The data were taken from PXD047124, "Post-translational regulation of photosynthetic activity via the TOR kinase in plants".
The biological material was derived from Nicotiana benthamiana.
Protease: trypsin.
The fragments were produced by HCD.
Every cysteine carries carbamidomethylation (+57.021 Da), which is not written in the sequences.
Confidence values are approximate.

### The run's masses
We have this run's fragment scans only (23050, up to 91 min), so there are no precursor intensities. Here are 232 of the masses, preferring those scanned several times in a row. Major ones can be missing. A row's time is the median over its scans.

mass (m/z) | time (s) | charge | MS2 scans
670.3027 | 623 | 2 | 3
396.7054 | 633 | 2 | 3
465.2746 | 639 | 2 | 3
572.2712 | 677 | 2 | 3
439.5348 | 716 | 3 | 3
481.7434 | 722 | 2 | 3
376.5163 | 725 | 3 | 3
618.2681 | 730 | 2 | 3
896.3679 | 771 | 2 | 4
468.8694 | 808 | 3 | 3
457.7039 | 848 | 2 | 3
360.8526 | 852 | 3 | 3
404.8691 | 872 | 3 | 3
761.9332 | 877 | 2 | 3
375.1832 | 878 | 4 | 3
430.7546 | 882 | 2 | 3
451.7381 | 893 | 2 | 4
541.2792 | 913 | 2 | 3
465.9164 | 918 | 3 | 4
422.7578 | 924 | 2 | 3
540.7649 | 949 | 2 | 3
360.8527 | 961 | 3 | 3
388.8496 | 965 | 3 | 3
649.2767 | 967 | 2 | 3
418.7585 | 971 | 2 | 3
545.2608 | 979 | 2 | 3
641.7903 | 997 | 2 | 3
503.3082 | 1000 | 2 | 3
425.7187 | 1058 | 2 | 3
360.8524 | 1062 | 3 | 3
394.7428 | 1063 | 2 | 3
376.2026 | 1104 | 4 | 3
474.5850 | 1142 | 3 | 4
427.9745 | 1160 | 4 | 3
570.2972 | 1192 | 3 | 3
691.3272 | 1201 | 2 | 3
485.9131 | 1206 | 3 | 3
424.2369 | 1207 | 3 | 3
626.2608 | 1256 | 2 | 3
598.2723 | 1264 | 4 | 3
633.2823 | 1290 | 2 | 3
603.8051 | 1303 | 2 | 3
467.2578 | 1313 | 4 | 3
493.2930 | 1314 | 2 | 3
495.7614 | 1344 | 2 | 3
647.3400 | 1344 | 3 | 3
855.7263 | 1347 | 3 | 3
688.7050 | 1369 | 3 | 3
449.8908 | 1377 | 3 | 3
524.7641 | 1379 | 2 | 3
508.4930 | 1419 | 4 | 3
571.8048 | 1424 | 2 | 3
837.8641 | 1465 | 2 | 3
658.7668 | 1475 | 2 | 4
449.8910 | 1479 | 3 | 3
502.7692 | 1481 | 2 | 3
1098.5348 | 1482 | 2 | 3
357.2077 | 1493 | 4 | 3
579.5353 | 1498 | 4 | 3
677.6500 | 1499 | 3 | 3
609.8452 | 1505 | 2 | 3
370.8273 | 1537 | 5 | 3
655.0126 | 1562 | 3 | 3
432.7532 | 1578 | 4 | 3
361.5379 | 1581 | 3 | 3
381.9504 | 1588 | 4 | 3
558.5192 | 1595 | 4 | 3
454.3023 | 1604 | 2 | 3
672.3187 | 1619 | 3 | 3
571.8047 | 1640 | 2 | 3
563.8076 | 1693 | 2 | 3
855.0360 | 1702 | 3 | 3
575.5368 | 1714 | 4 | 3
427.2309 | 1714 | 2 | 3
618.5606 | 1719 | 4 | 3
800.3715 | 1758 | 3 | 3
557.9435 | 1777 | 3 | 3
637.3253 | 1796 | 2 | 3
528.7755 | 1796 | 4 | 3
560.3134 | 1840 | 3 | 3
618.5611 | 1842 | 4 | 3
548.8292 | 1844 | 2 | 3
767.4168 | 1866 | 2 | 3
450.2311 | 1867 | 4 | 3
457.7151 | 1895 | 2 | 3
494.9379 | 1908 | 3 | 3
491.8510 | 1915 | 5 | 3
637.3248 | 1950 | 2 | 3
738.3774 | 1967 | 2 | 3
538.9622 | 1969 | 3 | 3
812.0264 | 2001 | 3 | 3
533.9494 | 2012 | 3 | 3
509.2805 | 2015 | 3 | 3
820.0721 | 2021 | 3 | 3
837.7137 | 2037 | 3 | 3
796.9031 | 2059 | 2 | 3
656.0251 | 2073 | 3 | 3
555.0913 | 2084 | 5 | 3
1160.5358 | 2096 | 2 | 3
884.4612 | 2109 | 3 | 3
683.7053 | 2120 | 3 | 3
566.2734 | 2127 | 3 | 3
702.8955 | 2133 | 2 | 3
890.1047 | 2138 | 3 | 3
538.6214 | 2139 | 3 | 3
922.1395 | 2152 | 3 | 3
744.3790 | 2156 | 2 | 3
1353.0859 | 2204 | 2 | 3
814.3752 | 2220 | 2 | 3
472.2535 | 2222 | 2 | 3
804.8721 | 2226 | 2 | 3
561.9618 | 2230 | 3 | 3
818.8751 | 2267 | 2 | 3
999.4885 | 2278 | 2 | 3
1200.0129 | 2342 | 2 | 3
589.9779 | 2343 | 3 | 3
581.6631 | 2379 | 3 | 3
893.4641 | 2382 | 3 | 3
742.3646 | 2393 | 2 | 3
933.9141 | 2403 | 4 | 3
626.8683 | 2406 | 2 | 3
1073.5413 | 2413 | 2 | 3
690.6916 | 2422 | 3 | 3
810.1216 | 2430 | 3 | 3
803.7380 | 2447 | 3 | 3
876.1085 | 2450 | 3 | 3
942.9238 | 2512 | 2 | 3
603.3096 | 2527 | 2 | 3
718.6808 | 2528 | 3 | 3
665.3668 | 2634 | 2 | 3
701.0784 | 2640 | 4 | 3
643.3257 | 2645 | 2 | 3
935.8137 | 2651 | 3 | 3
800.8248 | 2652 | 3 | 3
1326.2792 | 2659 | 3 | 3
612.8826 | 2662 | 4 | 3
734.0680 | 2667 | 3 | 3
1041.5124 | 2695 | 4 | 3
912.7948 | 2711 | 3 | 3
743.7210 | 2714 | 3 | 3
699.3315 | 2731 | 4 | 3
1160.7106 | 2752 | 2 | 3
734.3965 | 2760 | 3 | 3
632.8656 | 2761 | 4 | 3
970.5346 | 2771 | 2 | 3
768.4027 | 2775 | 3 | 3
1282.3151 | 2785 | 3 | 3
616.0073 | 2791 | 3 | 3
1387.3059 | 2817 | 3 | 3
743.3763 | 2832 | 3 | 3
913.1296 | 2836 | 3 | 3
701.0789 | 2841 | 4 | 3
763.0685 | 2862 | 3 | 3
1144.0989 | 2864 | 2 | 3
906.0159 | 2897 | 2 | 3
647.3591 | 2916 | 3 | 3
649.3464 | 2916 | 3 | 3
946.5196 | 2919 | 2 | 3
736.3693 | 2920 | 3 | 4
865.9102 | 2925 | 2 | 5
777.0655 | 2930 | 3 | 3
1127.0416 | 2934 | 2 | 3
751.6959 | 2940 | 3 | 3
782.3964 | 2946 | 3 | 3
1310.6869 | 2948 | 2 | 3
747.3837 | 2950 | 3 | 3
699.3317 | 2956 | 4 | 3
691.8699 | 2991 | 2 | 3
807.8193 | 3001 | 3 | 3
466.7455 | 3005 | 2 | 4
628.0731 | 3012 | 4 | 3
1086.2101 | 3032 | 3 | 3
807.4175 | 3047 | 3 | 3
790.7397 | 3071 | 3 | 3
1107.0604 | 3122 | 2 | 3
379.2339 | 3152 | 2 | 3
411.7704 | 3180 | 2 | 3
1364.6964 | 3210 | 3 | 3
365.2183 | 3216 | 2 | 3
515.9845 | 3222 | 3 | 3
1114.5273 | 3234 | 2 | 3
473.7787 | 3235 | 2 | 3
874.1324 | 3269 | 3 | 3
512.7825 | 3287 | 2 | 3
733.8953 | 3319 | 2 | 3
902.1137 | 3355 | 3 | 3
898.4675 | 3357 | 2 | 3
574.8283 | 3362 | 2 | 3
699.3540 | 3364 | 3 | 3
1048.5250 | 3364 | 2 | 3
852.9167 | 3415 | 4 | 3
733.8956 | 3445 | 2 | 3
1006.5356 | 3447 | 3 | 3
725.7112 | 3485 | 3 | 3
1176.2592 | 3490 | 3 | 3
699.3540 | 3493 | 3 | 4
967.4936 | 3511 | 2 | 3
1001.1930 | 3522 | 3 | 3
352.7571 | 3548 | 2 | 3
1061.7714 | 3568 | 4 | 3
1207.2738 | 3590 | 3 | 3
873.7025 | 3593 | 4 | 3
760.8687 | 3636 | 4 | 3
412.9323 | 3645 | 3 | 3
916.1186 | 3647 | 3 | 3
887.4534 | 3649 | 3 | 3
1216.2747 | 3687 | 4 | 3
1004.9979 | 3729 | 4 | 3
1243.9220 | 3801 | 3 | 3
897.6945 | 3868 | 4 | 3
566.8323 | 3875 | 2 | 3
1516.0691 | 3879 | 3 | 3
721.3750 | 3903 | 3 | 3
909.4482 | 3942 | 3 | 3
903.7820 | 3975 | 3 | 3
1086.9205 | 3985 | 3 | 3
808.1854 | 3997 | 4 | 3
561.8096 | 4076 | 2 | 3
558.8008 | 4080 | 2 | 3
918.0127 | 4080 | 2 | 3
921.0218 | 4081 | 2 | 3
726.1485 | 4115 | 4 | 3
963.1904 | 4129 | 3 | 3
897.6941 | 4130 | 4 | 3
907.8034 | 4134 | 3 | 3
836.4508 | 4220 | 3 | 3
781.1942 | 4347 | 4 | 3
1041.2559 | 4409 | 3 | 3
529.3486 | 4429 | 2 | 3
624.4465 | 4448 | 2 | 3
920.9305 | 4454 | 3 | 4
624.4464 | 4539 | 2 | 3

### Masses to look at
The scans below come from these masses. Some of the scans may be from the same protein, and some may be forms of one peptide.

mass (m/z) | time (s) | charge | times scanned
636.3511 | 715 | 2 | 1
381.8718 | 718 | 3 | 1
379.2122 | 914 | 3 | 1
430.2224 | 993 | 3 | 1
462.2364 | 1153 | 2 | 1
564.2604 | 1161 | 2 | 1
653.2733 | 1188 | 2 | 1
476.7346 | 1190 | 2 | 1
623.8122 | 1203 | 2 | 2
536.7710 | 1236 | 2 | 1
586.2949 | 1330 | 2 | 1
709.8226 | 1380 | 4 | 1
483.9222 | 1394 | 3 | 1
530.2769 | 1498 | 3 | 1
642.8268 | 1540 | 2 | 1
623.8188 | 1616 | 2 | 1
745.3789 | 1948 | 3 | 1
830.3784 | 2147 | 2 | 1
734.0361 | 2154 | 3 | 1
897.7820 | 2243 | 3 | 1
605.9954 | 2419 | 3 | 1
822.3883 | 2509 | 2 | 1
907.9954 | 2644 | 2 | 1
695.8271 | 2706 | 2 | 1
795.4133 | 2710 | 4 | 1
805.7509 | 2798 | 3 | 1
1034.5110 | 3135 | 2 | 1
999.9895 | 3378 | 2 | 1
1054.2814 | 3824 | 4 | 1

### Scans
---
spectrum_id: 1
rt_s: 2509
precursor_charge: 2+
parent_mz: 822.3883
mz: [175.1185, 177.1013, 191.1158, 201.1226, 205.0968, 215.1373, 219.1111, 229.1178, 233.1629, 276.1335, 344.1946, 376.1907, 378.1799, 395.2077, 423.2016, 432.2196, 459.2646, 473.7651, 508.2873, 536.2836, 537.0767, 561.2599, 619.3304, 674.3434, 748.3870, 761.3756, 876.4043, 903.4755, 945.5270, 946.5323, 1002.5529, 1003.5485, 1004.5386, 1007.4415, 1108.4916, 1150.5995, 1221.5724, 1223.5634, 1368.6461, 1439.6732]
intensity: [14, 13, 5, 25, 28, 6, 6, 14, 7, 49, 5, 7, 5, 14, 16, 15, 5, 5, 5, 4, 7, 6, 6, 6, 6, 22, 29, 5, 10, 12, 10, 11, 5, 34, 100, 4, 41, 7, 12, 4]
Marked peaks: 175.1185: y1+, 177.1013: a2+, 191.1158: FA-CO internal, 201.1226: SL internal, 205.0968: b2+, 215.1373: IT internal, 219.1111: FA internal, 276.1335: b3+, 395.2077: a4+, 423.2016: b4+, 432.2196: y4+, 508.2873: a5+, 536.2836: b5+, 561.2599: y5+, 674.3434: y6+, 761.3756: y7+, 876.4043: y8+, 1007.4415: y9+, 1108.4916: y10+, 1221.5724: y11+, 1368.6461: y12+, 1439.6732: y13+
Ranked matches:
#1 GFAFITMDSLEGAER (99%)

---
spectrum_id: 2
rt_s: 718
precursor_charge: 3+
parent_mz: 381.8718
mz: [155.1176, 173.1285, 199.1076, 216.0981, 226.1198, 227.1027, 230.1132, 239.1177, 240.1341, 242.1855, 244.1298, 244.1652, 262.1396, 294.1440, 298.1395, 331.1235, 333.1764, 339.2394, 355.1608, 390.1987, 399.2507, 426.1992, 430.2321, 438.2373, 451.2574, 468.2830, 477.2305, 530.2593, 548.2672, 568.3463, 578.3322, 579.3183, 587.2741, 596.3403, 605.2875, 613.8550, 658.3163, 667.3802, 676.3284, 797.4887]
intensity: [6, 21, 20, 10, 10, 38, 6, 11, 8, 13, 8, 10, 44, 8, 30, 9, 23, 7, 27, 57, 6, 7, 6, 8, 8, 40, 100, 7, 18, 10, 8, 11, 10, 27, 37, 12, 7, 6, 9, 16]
Marked peaks: 216.0981: GAS internal, 230.1132: y5-H2O++, 239.1177: y5++, 244.1298: y2-H2O+, 262.1396: y2+, 294.1440: y7-H2O++, 331.1235: SGAD internal, 333.1764: y3+, 339.2394: b3+, 390.1987: y4+, 451.2574: b4-NH3+, 468.2830: b4+, 477.2305: y5+, 530.2593: y6-H2O+, 548.2672: y6+, 568.3463: a6+, 578.3322: b6-H2O+, 579.3183: b6-NH3+, 587.2741: y7-H2O+, 596.3403: b6+, 605.2875: y7+, 658.3163: y8-H2O+, 667.3802: b7+, 676.3284: y8+
Ranked matches:
#1 LPKEAGASGADK (99%)

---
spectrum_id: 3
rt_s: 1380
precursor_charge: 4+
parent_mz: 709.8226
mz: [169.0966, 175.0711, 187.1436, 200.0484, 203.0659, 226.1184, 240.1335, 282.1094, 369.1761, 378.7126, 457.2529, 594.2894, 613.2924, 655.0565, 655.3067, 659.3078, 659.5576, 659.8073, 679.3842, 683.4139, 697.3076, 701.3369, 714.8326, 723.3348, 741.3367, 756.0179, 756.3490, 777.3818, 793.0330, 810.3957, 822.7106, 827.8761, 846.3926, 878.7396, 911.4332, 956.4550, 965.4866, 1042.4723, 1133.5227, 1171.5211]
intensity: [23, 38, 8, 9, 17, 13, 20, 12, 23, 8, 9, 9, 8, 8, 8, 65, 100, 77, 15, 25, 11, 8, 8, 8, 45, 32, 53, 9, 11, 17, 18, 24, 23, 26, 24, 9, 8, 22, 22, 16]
Marked peaks: 175.0711: a2+, 203.0659: b2+, 240.1335: PAA internal, 282.1094: b3-H2O+, 369.1761: PAAE internal, 594.2894: PAAEPQ internal, 659.3078: y22++++, 659.5576: y22++++ M+1, 659.8073: y22++++ M+2, 697.3076: y5+, 714.8326: y11++, 756.0179: y18+++, 756.3490: y18+++ M+1, 810.3957: y6+, 822.7106: y20+++, 827.8761: y13++, 846.3926: y21+++, 878.7396: y22+++, 911.4332: y7+, 956.4550: y15++, 1042.4723: y8+, 1133.5227: y18++, 1171.5211: y9+
Ranked matches:
#1 DSPAAEPQEKEPEEKEMTLEEYEK (99%)

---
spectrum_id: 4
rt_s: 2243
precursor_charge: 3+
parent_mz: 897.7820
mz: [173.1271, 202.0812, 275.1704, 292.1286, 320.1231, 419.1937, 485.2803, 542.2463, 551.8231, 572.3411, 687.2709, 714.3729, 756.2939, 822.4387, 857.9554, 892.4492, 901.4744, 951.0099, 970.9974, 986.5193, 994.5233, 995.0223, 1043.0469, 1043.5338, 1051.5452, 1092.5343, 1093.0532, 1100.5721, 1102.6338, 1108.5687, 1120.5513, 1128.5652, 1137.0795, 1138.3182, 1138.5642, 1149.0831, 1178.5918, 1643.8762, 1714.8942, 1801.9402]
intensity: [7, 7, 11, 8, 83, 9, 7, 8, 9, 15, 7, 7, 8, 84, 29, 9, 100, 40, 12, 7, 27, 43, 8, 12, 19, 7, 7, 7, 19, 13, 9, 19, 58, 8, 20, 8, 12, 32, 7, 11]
Marked peaks: 202.0812: NS internal, 275.1704: y3+, 292.1286: a3+, 320.1231: b3+, 419.1937: b4+, 542.2463: PSIED internal, 551.8231: y10++, 572.3411: y6+, 687.2709: b7-NH3+, 822.4387: y15++, 857.9554: y16++, 901.4744: y17++, 951.0099: y18++, 994.5233: y19++, 995.0223: y19++ M+1, 1051.5452: y20++, 1102.6338: y10+, 1108.5687: y21++, 1128.5652: y22-NH3++, 1137.0795: y22++, 1643.8762: y15+, 1714.8942: y16+, 1801.9402: y17+
Ranked matches:
#1 DGFVGNNSVSAPSIEDVRQFPSLGAK (90%)

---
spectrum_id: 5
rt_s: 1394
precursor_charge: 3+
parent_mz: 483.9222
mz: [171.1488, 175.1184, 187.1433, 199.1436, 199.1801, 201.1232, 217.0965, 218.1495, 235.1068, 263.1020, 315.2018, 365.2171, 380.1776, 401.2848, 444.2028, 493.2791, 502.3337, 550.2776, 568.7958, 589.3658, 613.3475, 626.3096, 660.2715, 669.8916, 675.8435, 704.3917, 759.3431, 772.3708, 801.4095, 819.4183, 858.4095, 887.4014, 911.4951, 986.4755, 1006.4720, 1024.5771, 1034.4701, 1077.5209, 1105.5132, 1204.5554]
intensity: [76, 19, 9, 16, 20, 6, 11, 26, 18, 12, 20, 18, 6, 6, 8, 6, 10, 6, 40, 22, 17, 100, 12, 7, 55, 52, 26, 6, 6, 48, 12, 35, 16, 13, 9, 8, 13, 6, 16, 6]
Marked peaks: 171.1488: a2+, 199.1436: b2+, 201.1232: y2-NH3+, 218.1495: y2+, 365.2171: y3+, 493.2791: y4+, 568.7958: y10++, 626.3096: y11++, 675.8435: y12++, 858.4095: b8+
Ranked matches:
#1 VVDGREMAVQFAK (99%)

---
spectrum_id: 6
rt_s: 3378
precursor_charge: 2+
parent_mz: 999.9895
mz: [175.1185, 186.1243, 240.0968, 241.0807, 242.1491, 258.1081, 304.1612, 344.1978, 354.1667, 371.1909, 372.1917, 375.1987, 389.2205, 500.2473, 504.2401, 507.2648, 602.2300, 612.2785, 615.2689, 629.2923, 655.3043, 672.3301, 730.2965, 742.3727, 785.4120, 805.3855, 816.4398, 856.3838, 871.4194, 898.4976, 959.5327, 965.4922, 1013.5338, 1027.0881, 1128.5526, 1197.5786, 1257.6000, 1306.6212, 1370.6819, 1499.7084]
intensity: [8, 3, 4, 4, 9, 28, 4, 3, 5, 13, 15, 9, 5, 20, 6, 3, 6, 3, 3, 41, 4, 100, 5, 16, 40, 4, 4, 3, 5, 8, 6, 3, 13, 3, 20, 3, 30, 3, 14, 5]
Marked peaks: 175.1185: y1+, 240.0968: QE-H2O internal, 242.1491: IQ internal, 258.1081: QE internal, 304.1612: y2+, 344.1978: a3+, 371.1909: IQE internal, 372.1917: b3+, 375.1987: y3+, 389.2205: FIQ internal, 500.2473: b4+, 504.2401: y4+, 507.2648: y9++, 629.2923: b5+, 655.3043: y6-NH3+, 672.3301: y6+, 742.3727: b6+, 785.4120: y7+, 805.3855: y14-H2O++, 871.4194: b7+, 898.4976: y8+, 1013.5338: y9+, 1128.5526: y10+, 1257.6000: y11+, 1370.6819: y12+, 1499.7084: y13+
Ranked matches:
#1 [Gln->pyro-Glu]-QFIQELEDDILPAEAER (99%)

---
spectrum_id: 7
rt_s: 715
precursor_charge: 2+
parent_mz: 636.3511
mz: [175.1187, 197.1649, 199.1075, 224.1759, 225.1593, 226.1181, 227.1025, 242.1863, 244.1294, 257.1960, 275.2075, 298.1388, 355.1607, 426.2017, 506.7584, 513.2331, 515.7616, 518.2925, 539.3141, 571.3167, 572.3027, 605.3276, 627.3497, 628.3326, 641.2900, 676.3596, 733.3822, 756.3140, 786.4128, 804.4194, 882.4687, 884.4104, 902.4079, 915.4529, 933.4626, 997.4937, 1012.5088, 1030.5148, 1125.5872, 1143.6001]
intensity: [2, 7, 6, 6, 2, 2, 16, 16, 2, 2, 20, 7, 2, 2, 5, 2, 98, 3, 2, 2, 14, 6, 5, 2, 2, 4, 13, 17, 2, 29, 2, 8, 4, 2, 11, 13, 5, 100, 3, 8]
Marked peaks: 199.1075: PE-CO internal, 224.1759: b2-H2O+, 225.1593: b2-NH3+, 227.1025: PE internal, 242.1863: b2+, 244.1294: DK internal, 257.1960: y2-H2O+, 275.2075: y2+, 298.1388: PEA internal, 355.1607: PEAG internal, 506.7584: y11-H2O++, 513.2331: PEAGAS internal, 515.7616: y11++, 518.2925: y5+, 539.3141: b5+, 605.3276: y6+, 627.3497: precursor-H2O++, 676.3596: y7+, 733.3822: y8+, 786.4128: y9-H2O+, 804.4194: y9+, 882.4687: b10+, 915.4529: y10-H2O+, 933.4626: y10+, 997.4937: b11+, 1012.5088: y11-H2O+, 1030.5148: y11+, 1125.5872: b12+
Ranked matches:
#1 LKPEAGASGADKK (75%)

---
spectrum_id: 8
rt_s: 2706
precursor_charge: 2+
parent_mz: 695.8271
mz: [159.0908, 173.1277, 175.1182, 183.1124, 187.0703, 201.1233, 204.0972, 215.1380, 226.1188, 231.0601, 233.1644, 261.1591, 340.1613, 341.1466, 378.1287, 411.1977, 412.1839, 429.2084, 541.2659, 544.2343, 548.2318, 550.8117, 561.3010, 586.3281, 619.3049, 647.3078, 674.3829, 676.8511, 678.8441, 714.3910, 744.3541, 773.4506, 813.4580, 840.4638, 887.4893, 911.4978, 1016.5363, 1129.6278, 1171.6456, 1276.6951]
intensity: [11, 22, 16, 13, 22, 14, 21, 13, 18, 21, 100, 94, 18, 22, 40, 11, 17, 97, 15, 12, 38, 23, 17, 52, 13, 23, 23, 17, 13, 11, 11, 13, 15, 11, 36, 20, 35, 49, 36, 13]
Marked peaks: 187.0703: y2-NH3+, 204.0972: y2+, 226.1188: PGA internal, 231.0601: b2+, 340.1613: PGAN internal, 341.1466: DPGA internal, 378.1287: b3+, 412.1839: y5-NH3+, 429.2084: y5+, 544.2343: y6+, 548.2318: b5+, 619.3049: a6+, 647.3078: b6+, 744.3541: y8+
Ranked matches:
#1 DDFLGVISDPGANA (99%)

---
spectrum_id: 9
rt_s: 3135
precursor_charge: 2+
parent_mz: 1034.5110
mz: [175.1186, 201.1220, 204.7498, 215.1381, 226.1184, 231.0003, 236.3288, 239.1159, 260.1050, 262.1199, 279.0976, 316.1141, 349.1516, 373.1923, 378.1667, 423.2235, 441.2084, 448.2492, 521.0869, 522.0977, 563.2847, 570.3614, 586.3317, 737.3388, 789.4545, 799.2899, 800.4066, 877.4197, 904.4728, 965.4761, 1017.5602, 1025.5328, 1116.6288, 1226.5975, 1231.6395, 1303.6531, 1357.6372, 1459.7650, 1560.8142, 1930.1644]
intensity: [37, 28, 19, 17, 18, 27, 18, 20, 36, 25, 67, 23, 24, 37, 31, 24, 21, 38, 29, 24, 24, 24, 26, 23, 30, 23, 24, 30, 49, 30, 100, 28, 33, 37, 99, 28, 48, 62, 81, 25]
Marked peaks: 175.1186: y1+, 279.0976: b2+, 378.1667: b3+, 448.2492: y4+, 563.2847: y5+, 789.4545: y7+, 904.4728: y8+, 1017.5602: y9+, 1116.6288: y10+, 1459.7650: y13+, 1560.8142: y14+
Ranked matches:
#1 YDVETDIDVLDLLDTATR via the M+1 peak (99%)

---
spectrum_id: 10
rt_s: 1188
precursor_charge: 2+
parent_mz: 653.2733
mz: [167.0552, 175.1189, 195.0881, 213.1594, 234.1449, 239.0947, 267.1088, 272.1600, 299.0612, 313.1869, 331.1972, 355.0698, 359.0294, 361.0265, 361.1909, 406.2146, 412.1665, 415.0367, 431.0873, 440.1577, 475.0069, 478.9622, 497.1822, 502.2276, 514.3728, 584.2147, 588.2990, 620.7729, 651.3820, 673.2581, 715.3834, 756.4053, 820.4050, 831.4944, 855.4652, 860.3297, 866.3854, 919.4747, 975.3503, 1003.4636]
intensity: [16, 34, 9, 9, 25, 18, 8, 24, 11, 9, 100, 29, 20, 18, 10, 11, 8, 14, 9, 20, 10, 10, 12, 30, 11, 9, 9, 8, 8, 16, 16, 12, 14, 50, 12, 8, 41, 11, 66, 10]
Marked peaks: 195.0881: HG internal, 234.1449: y2+, 267.1088: EH internal, 313.1869: y3-H2O+, 331.1972: y3+, 412.1665: a3+, 440.1577: b3+, 497.1822: b4+, 502.2276: y9++, 584.2147: b5+, 860.3297: b7+, 866.3854: y8+, 975.3503: b8+
Ranked matches:
#1 [Acetyl]-MEHGSFEDPSK (99%)

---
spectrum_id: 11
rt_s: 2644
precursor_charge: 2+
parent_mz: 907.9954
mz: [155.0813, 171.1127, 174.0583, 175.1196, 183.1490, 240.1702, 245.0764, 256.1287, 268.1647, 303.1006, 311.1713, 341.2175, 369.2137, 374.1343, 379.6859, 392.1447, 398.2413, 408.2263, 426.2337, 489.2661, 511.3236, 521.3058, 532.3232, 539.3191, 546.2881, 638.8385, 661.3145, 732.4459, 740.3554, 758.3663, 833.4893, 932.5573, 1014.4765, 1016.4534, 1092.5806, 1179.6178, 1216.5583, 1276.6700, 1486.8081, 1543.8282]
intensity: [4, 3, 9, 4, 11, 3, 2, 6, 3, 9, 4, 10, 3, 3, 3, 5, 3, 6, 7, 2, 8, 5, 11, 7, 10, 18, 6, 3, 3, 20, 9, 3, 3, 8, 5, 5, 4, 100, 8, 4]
Marked peaks: 155.0813: GP internal, 171.1127: b2+, 175.1196: y1+, 256.1287: TGP internal, 268.1647: GPI internal, 311.1713: b4-H2O+, 369.2137: ITGP internal, 398.2413: a5+, 408.2263: b5-H2O+, 426.2337: b5+, 511.3236: a6+, 521.3058: b6-H2O+, 532.3232: y4+, 539.3191: b6+, 638.8385: y11++, 732.4459: y6+, 833.4893: y7+, 932.5573: y8+, 1092.5806: y9+, 1179.6178: y10+, 1276.6700: y11+, 1486.8081: y13+, 1543.8282: y14+
Ranked matches:
#1 GITGPIPSCVTSLPFLR (99%)

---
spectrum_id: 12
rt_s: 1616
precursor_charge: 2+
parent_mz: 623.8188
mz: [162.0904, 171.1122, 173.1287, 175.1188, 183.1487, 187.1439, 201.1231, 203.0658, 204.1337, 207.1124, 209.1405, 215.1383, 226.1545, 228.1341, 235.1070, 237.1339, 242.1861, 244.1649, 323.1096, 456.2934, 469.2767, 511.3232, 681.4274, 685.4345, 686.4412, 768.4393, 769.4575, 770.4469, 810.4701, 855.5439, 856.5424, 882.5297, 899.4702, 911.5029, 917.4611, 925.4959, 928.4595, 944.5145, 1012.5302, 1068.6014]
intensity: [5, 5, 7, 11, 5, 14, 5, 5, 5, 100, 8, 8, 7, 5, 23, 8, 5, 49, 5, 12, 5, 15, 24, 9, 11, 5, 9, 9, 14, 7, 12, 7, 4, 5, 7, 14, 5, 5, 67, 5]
Marked peaks: 171.1122: GL internal, 203.0658: SD internal, 207.1124: a2+, 226.1545: y2-H2O+, 228.1341: GLG internal, 235.1070: b2+, 244.1649: y2+, 511.3232: y5+, 681.4274: y7+, 810.4701: y8+, 925.4959: y9+, 1012.5302: y10+
Ranked matches:
#1 SFSDEGLGPIPK (99%)

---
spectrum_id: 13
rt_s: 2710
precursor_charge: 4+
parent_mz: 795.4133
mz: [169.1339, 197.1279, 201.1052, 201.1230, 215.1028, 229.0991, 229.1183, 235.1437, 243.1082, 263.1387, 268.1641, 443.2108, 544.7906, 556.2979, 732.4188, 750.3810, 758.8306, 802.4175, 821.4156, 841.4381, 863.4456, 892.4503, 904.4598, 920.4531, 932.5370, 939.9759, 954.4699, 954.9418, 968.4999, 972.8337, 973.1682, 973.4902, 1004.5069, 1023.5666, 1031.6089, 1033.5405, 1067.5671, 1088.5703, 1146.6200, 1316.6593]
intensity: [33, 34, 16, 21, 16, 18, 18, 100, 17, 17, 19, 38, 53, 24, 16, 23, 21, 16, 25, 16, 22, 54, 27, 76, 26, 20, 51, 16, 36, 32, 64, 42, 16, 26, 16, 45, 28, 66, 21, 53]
Marked peaks: 235.1437: a2+, 263.1387: b2+, 443.2108: IEEA internal, 732.4188: y6+, 802.4175: y14++, 904.4598: y16++, 932.5370: y8+, 939.9759: y17++, 972.8337: y26+++, 973.1682: y26+++ M+1, 1004.5069: y18++, 1031.6089: y9+
Ranked matches:
#1 YVPVNLKDIEEAGFQEGEEVSLESLKQK (90%)
Apparently also in the isolation window: LALALGDENAVPMPVAAAANEAFK (3+, m/z 795.08): 750.3810: y7+, 821.4156: y8+, 892.4503: y9+, 968.4999: b10+, 1067.5671: b11+, 1088.5703: y11+, 1316.6593: y13+

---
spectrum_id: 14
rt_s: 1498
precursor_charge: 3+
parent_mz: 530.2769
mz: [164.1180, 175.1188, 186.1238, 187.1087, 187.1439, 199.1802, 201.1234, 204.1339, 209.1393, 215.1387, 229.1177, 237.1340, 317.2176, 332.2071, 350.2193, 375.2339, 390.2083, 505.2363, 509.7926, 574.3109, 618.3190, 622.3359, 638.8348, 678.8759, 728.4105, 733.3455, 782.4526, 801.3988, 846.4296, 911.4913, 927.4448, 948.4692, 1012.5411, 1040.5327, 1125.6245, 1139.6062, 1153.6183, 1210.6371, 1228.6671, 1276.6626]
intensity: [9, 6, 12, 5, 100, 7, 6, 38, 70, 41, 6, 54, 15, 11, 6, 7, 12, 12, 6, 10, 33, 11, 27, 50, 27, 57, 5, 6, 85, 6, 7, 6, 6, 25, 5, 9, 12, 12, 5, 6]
Marked peaks: 175.1188: y1+, 201.1234: a2+, 229.1177: b2+, 375.2339: y3+, 846.4296: y7+
Ranked matches:
#1 LDSEKGIEDNILSR (90%)

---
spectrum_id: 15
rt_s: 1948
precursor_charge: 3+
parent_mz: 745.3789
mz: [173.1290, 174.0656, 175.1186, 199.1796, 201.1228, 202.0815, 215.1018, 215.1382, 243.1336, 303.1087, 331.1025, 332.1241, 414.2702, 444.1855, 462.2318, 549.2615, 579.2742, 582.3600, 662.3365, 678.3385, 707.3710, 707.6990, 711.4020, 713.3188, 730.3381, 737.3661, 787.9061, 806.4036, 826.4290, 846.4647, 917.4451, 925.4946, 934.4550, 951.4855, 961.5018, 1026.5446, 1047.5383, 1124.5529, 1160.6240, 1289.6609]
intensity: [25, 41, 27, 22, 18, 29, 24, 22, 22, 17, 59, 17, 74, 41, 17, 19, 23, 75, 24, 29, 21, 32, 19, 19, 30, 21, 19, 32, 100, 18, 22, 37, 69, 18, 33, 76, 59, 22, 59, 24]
Marked peaks: 215.1018: b2+, 414.2702: y4+, 582.3600: y6+, 711.4020: y7+, 730.3381: b7+, 826.4290: y8+, 925.4946: y9+, 1026.5446: y10+
Ranked matches:
#1 VDTNSNVYTTITVDEPAPGLK (90%)

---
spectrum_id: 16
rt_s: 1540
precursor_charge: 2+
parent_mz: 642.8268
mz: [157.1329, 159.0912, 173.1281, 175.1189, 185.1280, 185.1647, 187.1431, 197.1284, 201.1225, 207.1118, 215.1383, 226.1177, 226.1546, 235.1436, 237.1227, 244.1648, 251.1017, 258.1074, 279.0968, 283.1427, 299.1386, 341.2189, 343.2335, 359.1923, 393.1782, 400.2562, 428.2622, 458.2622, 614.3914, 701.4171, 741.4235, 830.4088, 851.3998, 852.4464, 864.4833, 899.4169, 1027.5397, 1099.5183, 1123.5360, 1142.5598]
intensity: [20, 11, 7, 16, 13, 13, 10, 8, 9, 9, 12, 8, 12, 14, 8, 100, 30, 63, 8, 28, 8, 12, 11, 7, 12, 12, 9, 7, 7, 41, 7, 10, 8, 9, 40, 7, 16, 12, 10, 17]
Marked peaks: 187.1431: TL-CO internal, 197.1284: VP internal, 215.1383: TL internal, 226.1546: y2-H2O+, 244.1648: y2+, 251.1017: YS internal, 258.1074: b3+, 279.0968: DY internal, 343.2335: y3+, 359.1923: STLG internal, 400.2562: y4+, 614.3914: y6+, 701.4171: y7+, 864.4833: y8+, 1027.5397: y9+, 1142.5598: y10+
Ranked matches:
#1 AADYYSTLGVPK (99%)

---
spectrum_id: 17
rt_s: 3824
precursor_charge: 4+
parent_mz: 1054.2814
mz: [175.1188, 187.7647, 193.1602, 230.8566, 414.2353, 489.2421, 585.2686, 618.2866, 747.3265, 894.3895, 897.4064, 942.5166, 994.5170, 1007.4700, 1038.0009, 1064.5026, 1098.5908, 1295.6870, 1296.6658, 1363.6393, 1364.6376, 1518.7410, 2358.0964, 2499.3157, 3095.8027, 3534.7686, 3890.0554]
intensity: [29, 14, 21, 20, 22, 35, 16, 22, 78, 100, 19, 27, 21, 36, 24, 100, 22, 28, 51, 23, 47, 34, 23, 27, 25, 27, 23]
Marked peaks: none
Ranked matches: not identified

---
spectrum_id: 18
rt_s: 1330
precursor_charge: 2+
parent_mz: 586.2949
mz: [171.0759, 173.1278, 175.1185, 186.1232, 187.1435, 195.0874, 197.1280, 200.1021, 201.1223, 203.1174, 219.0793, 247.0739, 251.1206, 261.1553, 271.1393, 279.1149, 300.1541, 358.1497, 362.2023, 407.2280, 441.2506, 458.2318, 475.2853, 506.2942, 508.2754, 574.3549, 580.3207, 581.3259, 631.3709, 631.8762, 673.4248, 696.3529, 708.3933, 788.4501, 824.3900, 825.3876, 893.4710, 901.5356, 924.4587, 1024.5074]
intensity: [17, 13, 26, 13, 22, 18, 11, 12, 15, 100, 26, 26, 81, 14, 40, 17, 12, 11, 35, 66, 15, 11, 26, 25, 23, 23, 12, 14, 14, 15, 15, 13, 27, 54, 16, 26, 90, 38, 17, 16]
Marked peaks: 251.1206: a2+, 279.1149: b2+, 407.2280: y3+, 508.2754: y4+, 708.3933: y6+, 893.4710: y8+, 1024.5074: y9+
Ranked matches:
#1 FMGQTVTPYK (99%)
Apparently also in the isolation window: AAQLDVVITNK (2+, m/z 586.34): 261.1553: y2+, 271.1393: b3+, 362.2023: y3+, 475.2853: y4+, 574.3549: y5+, 673.4248: y6+, 788.4501: y7+, 901.5356: y8+

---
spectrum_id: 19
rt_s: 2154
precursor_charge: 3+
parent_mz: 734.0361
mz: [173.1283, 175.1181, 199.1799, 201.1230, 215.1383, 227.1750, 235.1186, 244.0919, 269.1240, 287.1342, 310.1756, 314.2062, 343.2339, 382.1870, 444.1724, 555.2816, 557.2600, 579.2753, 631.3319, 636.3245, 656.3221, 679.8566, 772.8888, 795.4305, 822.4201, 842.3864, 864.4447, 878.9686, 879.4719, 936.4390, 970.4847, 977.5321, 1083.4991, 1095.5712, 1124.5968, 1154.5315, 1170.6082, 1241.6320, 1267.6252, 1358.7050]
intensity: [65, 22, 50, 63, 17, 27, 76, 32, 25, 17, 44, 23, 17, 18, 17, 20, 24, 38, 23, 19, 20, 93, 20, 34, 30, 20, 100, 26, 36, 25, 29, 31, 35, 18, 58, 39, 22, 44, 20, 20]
Marked peaks: 235.1186: PH internal, 244.0919: b3+, 310.1756: y2+, 382.1870: PHF internal, 444.1724: b5+, 557.2600: b6+, 631.3319: y11++, 656.3221: b7+, 679.8566: y12++, 772.8888: y14++, 822.4201: y15++, 842.3864: b9+, 864.4447: y8+, 878.9686: y16++, 879.4719: y16++ M+1, 970.4847: y18-NH3++, 977.5321: y9+, 1124.5968: y10+, 1358.7050: y12+
Ranked matches:
#1 AN[Deamidated]GAELVADPHFLPATAVDYK (98%)

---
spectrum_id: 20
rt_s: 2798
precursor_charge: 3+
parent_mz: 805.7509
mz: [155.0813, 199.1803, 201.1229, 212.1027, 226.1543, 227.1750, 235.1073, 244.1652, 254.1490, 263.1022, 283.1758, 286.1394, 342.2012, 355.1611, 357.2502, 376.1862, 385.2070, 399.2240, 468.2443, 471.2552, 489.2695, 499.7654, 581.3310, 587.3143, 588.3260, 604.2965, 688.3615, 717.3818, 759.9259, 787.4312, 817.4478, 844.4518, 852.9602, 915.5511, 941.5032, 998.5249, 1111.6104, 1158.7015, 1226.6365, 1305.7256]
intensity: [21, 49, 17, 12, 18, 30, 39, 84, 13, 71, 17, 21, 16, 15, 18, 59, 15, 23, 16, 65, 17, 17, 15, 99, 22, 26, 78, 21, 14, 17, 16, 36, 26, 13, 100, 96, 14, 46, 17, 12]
Marked peaks: 155.0813: GP internal, 201.1229: TV internal, 212.1027: GPG internal, 235.1073: a2+, 254.1490: PGV internal, 263.1022: b2+, 286.1394: DIG internal, 342.2012: LLD internal, 376.1862: b3+, 385.2070: VDIG internal, 471.2552: y10++, 489.2695: b4+, 499.7654: y11++, 587.3143: y6+, 604.2965: b5+, 688.3615: y7+, 717.3818: b6+, 787.4312: y8+, 844.4518: y9+, 941.5032: y10+, 998.5249: y11+, 1111.6104: y12+, 1226.6365: y13+
Ranked matches:
#1 DFLLDLQSGTVDIGPGVTPASANK (99%)
Apparently also in the isolation window: LLGDVTIANGGVM[Oxidation]PNIHNLLLPK (3+, m/z 805.79): 227.1750: b2+, 244.1652: y2+, 357.2502: y3+, 399.2240: b4+, 1158.7015: y10+, 1305.7256: y11+

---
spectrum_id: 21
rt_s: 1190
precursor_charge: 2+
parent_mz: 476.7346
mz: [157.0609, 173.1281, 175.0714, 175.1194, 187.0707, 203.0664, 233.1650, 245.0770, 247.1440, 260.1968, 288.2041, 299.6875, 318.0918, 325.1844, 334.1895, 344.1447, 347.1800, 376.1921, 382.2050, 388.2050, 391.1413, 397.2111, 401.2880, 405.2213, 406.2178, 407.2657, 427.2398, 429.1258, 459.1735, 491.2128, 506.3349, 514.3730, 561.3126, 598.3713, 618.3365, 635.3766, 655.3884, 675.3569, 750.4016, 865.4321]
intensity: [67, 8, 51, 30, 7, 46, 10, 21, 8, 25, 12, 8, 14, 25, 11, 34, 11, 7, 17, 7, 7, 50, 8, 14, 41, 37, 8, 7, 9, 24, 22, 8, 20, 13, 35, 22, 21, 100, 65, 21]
Marked peaks: 175.0714: a2+, 203.0664: b2+, 260.1968: y2+, 318.0918: b3+, 344.1447: DEV internal, 407.2657: y3+, 429.1258: b4-H2O+, 459.1735: DDEV internal, 491.2128: DEVF internal, 506.3349: y4+, 635.3766: y5+, 750.4016: y6+, 865.4321: y7+
Ranked matches:
#1 SDDEVFIK (99%)

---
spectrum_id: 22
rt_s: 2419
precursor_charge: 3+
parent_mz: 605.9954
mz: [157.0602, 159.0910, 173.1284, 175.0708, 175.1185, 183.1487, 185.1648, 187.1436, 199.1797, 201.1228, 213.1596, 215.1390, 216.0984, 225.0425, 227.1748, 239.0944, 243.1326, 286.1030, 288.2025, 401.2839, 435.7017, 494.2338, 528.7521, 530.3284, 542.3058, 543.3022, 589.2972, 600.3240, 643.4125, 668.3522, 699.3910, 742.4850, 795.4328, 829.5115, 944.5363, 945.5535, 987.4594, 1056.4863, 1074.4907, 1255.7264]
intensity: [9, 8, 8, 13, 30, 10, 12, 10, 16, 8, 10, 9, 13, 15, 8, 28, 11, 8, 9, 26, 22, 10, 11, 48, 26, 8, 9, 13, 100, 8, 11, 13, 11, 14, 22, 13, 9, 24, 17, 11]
Marked peaks: 157.0602: b2-H2O+, 175.0708: b2+, 175.1185: y1+, 185.1648: VL-CO internal, 187.1436: TI-CO internal, 199.1797: IL-CO internal, 213.1596: VL internal, 215.1390: TI internal, 227.1748: IL internal, 243.1326: LE internal, 286.1030: b3-H2O+, 288.2025: y2+, 401.2839: y3+, 494.2338: b9++, 530.3284: y4+, 643.4125: y5+, 742.4850: y6+, 829.5115: y7+, 944.5363: y8+, 987.4594: b9+, 1056.4863: b10-H2O+, 1074.4907: b10+, 1255.7264: y11+
Ranked matches:
#1 SSEEKPTIDSVLEILR (99%)

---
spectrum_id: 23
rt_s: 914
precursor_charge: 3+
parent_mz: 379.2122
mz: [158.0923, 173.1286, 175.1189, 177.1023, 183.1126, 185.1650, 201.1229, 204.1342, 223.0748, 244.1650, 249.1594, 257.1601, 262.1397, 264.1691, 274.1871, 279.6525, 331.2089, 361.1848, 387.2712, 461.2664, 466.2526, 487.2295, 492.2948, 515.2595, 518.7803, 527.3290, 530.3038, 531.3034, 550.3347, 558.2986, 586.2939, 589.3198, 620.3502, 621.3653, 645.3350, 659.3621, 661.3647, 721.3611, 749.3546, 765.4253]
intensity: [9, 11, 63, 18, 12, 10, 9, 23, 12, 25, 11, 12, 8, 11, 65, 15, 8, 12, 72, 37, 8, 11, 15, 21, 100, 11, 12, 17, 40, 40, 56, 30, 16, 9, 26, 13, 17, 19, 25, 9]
Marked peaks: 158.0923: y1-NH3+, 175.1189: y1+, 177.1023: b3-H2O++, 257.1601: y2-NH3+, 274.1871: y2+, 387.2712: y3+, 461.2664: y8++, 515.2595: b5+, 518.7803: y9++, 550.3347: y4+, 558.2986: a6+, 586.2939: b6+, 621.3653: y5+, 661.3647: y6-NH3+, 721.3611: a7+, 749.3546: b7+, 765.4253: y7+
Ranked matches:
#1 VDRSGAYIVR (99%)

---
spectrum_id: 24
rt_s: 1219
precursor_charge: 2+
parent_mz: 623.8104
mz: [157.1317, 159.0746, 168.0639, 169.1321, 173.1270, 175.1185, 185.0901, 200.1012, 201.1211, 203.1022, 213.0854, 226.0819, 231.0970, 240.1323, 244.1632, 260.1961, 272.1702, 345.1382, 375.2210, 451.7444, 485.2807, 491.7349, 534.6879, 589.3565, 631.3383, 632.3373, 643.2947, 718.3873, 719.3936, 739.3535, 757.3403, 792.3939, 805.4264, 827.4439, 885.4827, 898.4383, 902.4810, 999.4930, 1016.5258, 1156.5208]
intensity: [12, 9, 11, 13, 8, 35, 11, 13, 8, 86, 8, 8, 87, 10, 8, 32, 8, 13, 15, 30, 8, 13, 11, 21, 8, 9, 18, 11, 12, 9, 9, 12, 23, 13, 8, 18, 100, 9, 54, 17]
Marked peaks: 185.0901: PS internal, 203.1022: a2+, 213.0854: b2-H2O+, 231.0970: b2+, 260.1961: y2+, 345.1382: b3+, 375.2210: y3+, 451.7444: y8++, 589.3565: y5+, 643.2947: PSETLD internal, 718.3873: y6+, 805.4264: y7+, 902.4810: y8+, 999.4930: y9-NH3+, 1016.5258: y9+
Ranked matches:
#1 TENPSETLDLK (99%)

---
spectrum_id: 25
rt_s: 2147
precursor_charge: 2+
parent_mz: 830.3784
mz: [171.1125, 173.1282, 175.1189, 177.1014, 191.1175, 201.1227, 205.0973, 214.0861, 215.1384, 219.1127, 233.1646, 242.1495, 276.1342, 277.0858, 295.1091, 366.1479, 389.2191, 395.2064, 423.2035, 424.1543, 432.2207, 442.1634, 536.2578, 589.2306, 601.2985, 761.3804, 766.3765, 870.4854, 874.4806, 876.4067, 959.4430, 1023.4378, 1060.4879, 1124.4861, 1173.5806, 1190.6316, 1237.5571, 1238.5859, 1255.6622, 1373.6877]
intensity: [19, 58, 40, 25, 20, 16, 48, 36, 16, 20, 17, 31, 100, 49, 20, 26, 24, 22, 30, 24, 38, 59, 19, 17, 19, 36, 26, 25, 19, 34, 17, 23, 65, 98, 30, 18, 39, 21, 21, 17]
Against scan 1, the neutral mass is about 15.98 Da heavier. Recurring here: that scan's b2+, b3+, b4+, y1+, y4+, y7+ and y8+. Moved by the same mass: scan 1's y9+ to 1023.4378, y10+ to 1124.4861.
Marked peaks: 175.1189: y1+, 177.1014: a2+, 205.0973: b2+, 276.1342: b3+, 395.2064: a4+, 423.2035: b4+, 432.2207: y4+, 761.3804: y7+, 876.4067: y8+, 959.4430: y9-CH4SO+, 1023.4378: y9+, 1060.4879: y10-CH4SO+, 1124.4861: y10+, 1173.5806: y11-CH4SO+
Ranked matches:
#1 GFAFITM[Oxidation]DSLEGAER (90%)

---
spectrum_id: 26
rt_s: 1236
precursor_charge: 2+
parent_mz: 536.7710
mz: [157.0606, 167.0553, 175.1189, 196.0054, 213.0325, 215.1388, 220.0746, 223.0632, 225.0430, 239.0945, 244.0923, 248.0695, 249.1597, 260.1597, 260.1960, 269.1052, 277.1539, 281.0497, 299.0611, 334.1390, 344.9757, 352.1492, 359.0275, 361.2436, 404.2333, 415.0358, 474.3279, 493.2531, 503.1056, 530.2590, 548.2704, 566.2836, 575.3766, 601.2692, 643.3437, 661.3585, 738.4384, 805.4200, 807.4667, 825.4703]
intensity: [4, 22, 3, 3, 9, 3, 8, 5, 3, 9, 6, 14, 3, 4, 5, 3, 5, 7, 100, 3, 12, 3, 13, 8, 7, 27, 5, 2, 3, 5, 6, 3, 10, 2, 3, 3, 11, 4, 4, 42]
Marked peaks: 220.0746: a2+, 248.0695: b2+, 260.1960: y2+, 334.1390: SYT-H2O internal, 352.1492: SYT internal, 361.2436: y3+, 404.2333: y7-H2O++, 474.3279: y4+, 493.2531: y8++, 575.3766: y5+, 738.4384: y6+, 807.4667: y7-H2O+, 825.4703: y7+
Ranked matches:
#1 SCSYTLTIK (99%)

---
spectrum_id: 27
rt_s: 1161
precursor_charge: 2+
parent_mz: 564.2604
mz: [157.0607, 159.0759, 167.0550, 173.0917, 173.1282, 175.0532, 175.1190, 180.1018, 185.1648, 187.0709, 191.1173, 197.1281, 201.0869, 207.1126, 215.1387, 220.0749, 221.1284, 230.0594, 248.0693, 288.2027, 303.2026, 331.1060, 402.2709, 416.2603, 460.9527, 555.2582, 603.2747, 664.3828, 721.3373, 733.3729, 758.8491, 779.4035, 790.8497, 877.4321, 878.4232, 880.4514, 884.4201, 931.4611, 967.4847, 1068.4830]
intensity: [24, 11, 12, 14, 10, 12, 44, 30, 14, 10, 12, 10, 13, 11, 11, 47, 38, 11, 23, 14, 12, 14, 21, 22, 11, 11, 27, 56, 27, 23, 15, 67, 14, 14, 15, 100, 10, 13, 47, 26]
Marked peaks: 175.1190: y1+, 220.0749: a2+, 230.0594: b2-H2O+, 248.0693: b2+, 288.2027: y2+, 331.1060: b3-H2O+, 416.2603: y3+, 555.2582: precursor-H2O++, 664.3828: y5+, 779.4035: y6+, 880.4514: y7+, 967.4847: y8+
Ranked matches:
#1 CSTDTFQIR (99%)

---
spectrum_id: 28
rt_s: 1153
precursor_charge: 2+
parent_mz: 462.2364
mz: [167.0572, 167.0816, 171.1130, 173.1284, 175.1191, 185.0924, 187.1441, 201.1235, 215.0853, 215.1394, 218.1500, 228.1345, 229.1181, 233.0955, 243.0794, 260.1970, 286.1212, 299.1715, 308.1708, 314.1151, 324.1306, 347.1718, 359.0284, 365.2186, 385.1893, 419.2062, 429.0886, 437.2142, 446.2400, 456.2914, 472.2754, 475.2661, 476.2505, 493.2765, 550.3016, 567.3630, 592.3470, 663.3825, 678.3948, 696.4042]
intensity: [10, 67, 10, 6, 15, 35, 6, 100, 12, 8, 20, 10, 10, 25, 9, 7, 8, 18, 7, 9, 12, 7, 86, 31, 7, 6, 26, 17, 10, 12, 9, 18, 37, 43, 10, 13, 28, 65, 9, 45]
Against scan 5, this peptide measures about 526.29 Da lighter. Shared peaks include that scan's y2+, y3+ and y4+.
Marked peaks: 171.1130: AV internal, 201.1235: y2-NH3+, 218.1500: y2+, 228.1345: VQ internal, 233.0955: a2+, 243.0794: b2-H2O+, 299.1715: AVQ internal, 314.1151: b3-H2O+, 347.1718: QFA internal, 365.2186: y3+, 446.2400: AVQF internal, 475.2661: y4-H2O+, 476.2505: y4-NH3+, 493.2765: y4+, 592.3470: y5+, 663.3825: y6+
Ranked matches:
#1 EMAVQFAK (99%)

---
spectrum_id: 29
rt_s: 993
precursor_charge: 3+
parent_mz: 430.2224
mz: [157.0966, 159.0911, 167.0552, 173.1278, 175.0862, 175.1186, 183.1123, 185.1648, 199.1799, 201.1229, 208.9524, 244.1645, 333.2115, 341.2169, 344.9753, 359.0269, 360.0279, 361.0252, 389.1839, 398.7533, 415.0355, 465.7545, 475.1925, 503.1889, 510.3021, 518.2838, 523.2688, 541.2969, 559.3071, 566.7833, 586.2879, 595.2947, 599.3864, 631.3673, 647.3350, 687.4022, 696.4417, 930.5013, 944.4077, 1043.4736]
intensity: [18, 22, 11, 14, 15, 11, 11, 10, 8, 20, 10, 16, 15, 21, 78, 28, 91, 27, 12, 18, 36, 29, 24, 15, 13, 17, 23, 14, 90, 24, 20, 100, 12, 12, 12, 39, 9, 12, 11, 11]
Marked peaks: 157.0966: b2+, 159.0911: imm W, 333.2115: y3+, 465.7545: y8++, 523.2688: y9++, 541.2969: y5-H2O+, 559.3071: y5+, 566.7833: y10++, 586.2879: y11-H2O++, 595.2947: y11++, 687.4022: y6+, 930.5013: y8+, 1043.4736: b10+
Ranked matches:
#1 VGSDGWKPESVK (99%)

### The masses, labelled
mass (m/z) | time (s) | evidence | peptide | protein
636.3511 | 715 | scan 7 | LKPEAGASGADKK (uncertain) | -
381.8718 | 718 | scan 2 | LPKEAGASGADK | Histone H2B (A0A1U7Y9V8)
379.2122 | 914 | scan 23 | VDRSGAYIVR | SAMS1 (or a close relative)
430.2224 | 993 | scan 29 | VGSDGWKPESVK | Uncharacterized protein LOC104239032 (A0A1U7XQH3)
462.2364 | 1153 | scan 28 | EMAVQFAK | Serine/arginine-rich splicing factor SC35-like (A0A1U7WHZ4)
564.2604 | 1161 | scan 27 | CSTDTFQIR | Uncharacterized protein LOC104239032 (A0A1U7XQH3)
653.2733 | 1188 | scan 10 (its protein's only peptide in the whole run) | [Acetyl]-MEHGSFEDPSK | DNA-directed RNA polymerases I and III subunit RPAC2 (A0A1S4DES6) (rests on one peptide)
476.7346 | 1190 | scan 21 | SDDEVFIK | Plasminogen activator inhibitor 1 RNA-binding protein-like isoform X1 (A0A1U7W0P3)
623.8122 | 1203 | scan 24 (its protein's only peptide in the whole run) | TENPSETLDLK | Uncharacterized protein LOC104214101 isoform X1 (A0A1U7VJK1) (rests on one peptide)
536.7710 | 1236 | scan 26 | SCSYTLTIK | Uncharacterized protein LOC104239032 (A0A1U7XQH3)
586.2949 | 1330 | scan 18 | FMGQTVTPYK | Subtilisin-like protease SBT5.3 (A0A1U7YW89)
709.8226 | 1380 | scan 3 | DSPAAEPQEKEPEEKEMTLEEYEK | Plasminogen activator inhibitor 1 RNA-binding protein-like isoform X1 (A0A1U7W0P3)
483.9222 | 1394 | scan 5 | VVDGREMAVQFAK | Serine/arginine-rich splicing factor SC35-like (A0A1U7WHZ4)
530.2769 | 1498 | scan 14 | LDSEKGIEDNILSR | Serrate RNA effector molecule isoform X1 (A0A1U7VB37)
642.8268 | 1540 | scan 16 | AADYYSTLGVPK | Chaperone protein DnaJ (A0A1S4DCN5)
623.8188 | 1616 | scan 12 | SFSDEGLGPIPK | Subtilisin-like protease SBT5.3 (A0A1U7YW89)
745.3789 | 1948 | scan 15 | VDTNSNVYTTITVDEPAPGLK | Voltage-dependent anion-selective channel protein (A0A1S4CFG1)
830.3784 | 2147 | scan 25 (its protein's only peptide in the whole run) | GFAFITM[Oxidation]DSLEGAER | Uncharacterized protein LOC107783926 (A0AC58TKH8) (rests on one peptide)
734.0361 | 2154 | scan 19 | AN[Deamidated]GAELVADPHFLPATAVDYK | Subtilisin-like protease SBT5.3 (A0A1U7YW89)
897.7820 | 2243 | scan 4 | DGFVGNNSVSAPSIEDVRQFPSLGAK | Plasminogen activator inhibitor 1 RNA-binding protein-like isoform X1 (A0A1U7W0P3)
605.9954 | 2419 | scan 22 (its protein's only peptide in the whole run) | SSEEKPTIDSVLEILR | Rho-N domain-containing protein 1, chloroplastic (A0A1U7WPP4) (rests on one peptide)
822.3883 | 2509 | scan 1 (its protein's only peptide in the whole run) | GFAFITMDSLEGAER | Uncharacterized protein LOC107783926 (A0AC58TKH8) (rests on one peptide)
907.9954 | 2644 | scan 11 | GITGPIPSCVTSLPFLR | LRR1
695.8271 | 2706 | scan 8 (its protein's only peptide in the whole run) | DDFLGVISDPGANA | DNA-directed RNA polymerase subunit (A0A1U7WZN0) (rests on one peptide)
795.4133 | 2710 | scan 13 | YVPVNLKDIEEAGFQEGEEVSLESLKQK | 50S ribosomal protein L15, chloroplastic (A0A1U7YWT3)
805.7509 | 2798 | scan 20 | DFLLDLQSGTVDIGPGVTPASANK | Serrate RNA effector molecule isoform X1 (A0A1U7VB37)
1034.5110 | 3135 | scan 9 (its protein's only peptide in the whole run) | YDVETDIDVLDLLDTATR via the M+1 peak | Uncharacterized protein C167.05-like (A0A1U7WV12) (rests on one peptide)
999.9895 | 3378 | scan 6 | [Gln->pyro-Glu]-QFIQELEDDILPAEAER | Serrate RNA effector molecule isoform X1 (A0A1U7VB37)
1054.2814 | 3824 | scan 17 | no label | -

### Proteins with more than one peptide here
- Scans 3, 4 and 21: 3 peptides of Plasminogen activator inhibitor 1 RNA-binding protein-like isoform X1 (LOC104222626, A0A1U7W0P3, Nicotiana sylvestris). These scans cover residues 216-239, 275-282 and 331-356 of its 356 residues.
- Scans 5 and 28: 2 peptides of Serine/arginine-rich splicing factor SC35-like (LOC104228745, A0A1U7WHZ4, Nicotiana sylvestris). These scans cover residues 81-93 of its 253 residues.
- Scans 6, 14 and 20: 3 peptides of Serrate RNA effector molecule isoform X1 (LOC104214238, A0A1U7VB37, Nicotiana sylvestris). These scans cover residues 212-228, 281-304 and 367-380 of its 749 residues.
- Scans 12, 18 and 19: 3 peptides of Subtilisin-like protease SBT5.3 (LOC104248828, A0A1U7YW89, Nicotiana sylvestris). These scans cover residues 158-169, 374-383 and 456-476 of its 776 residues.
- Scans 26, 27 and 29: 3 peptides of Uncharacterized protein LOC104239032 (LOC104239032, A0A1U7XQH3, Nicotiana sylvestris). These scans cover residues 55-63, 104-112 and 127-138 of its 174 residues.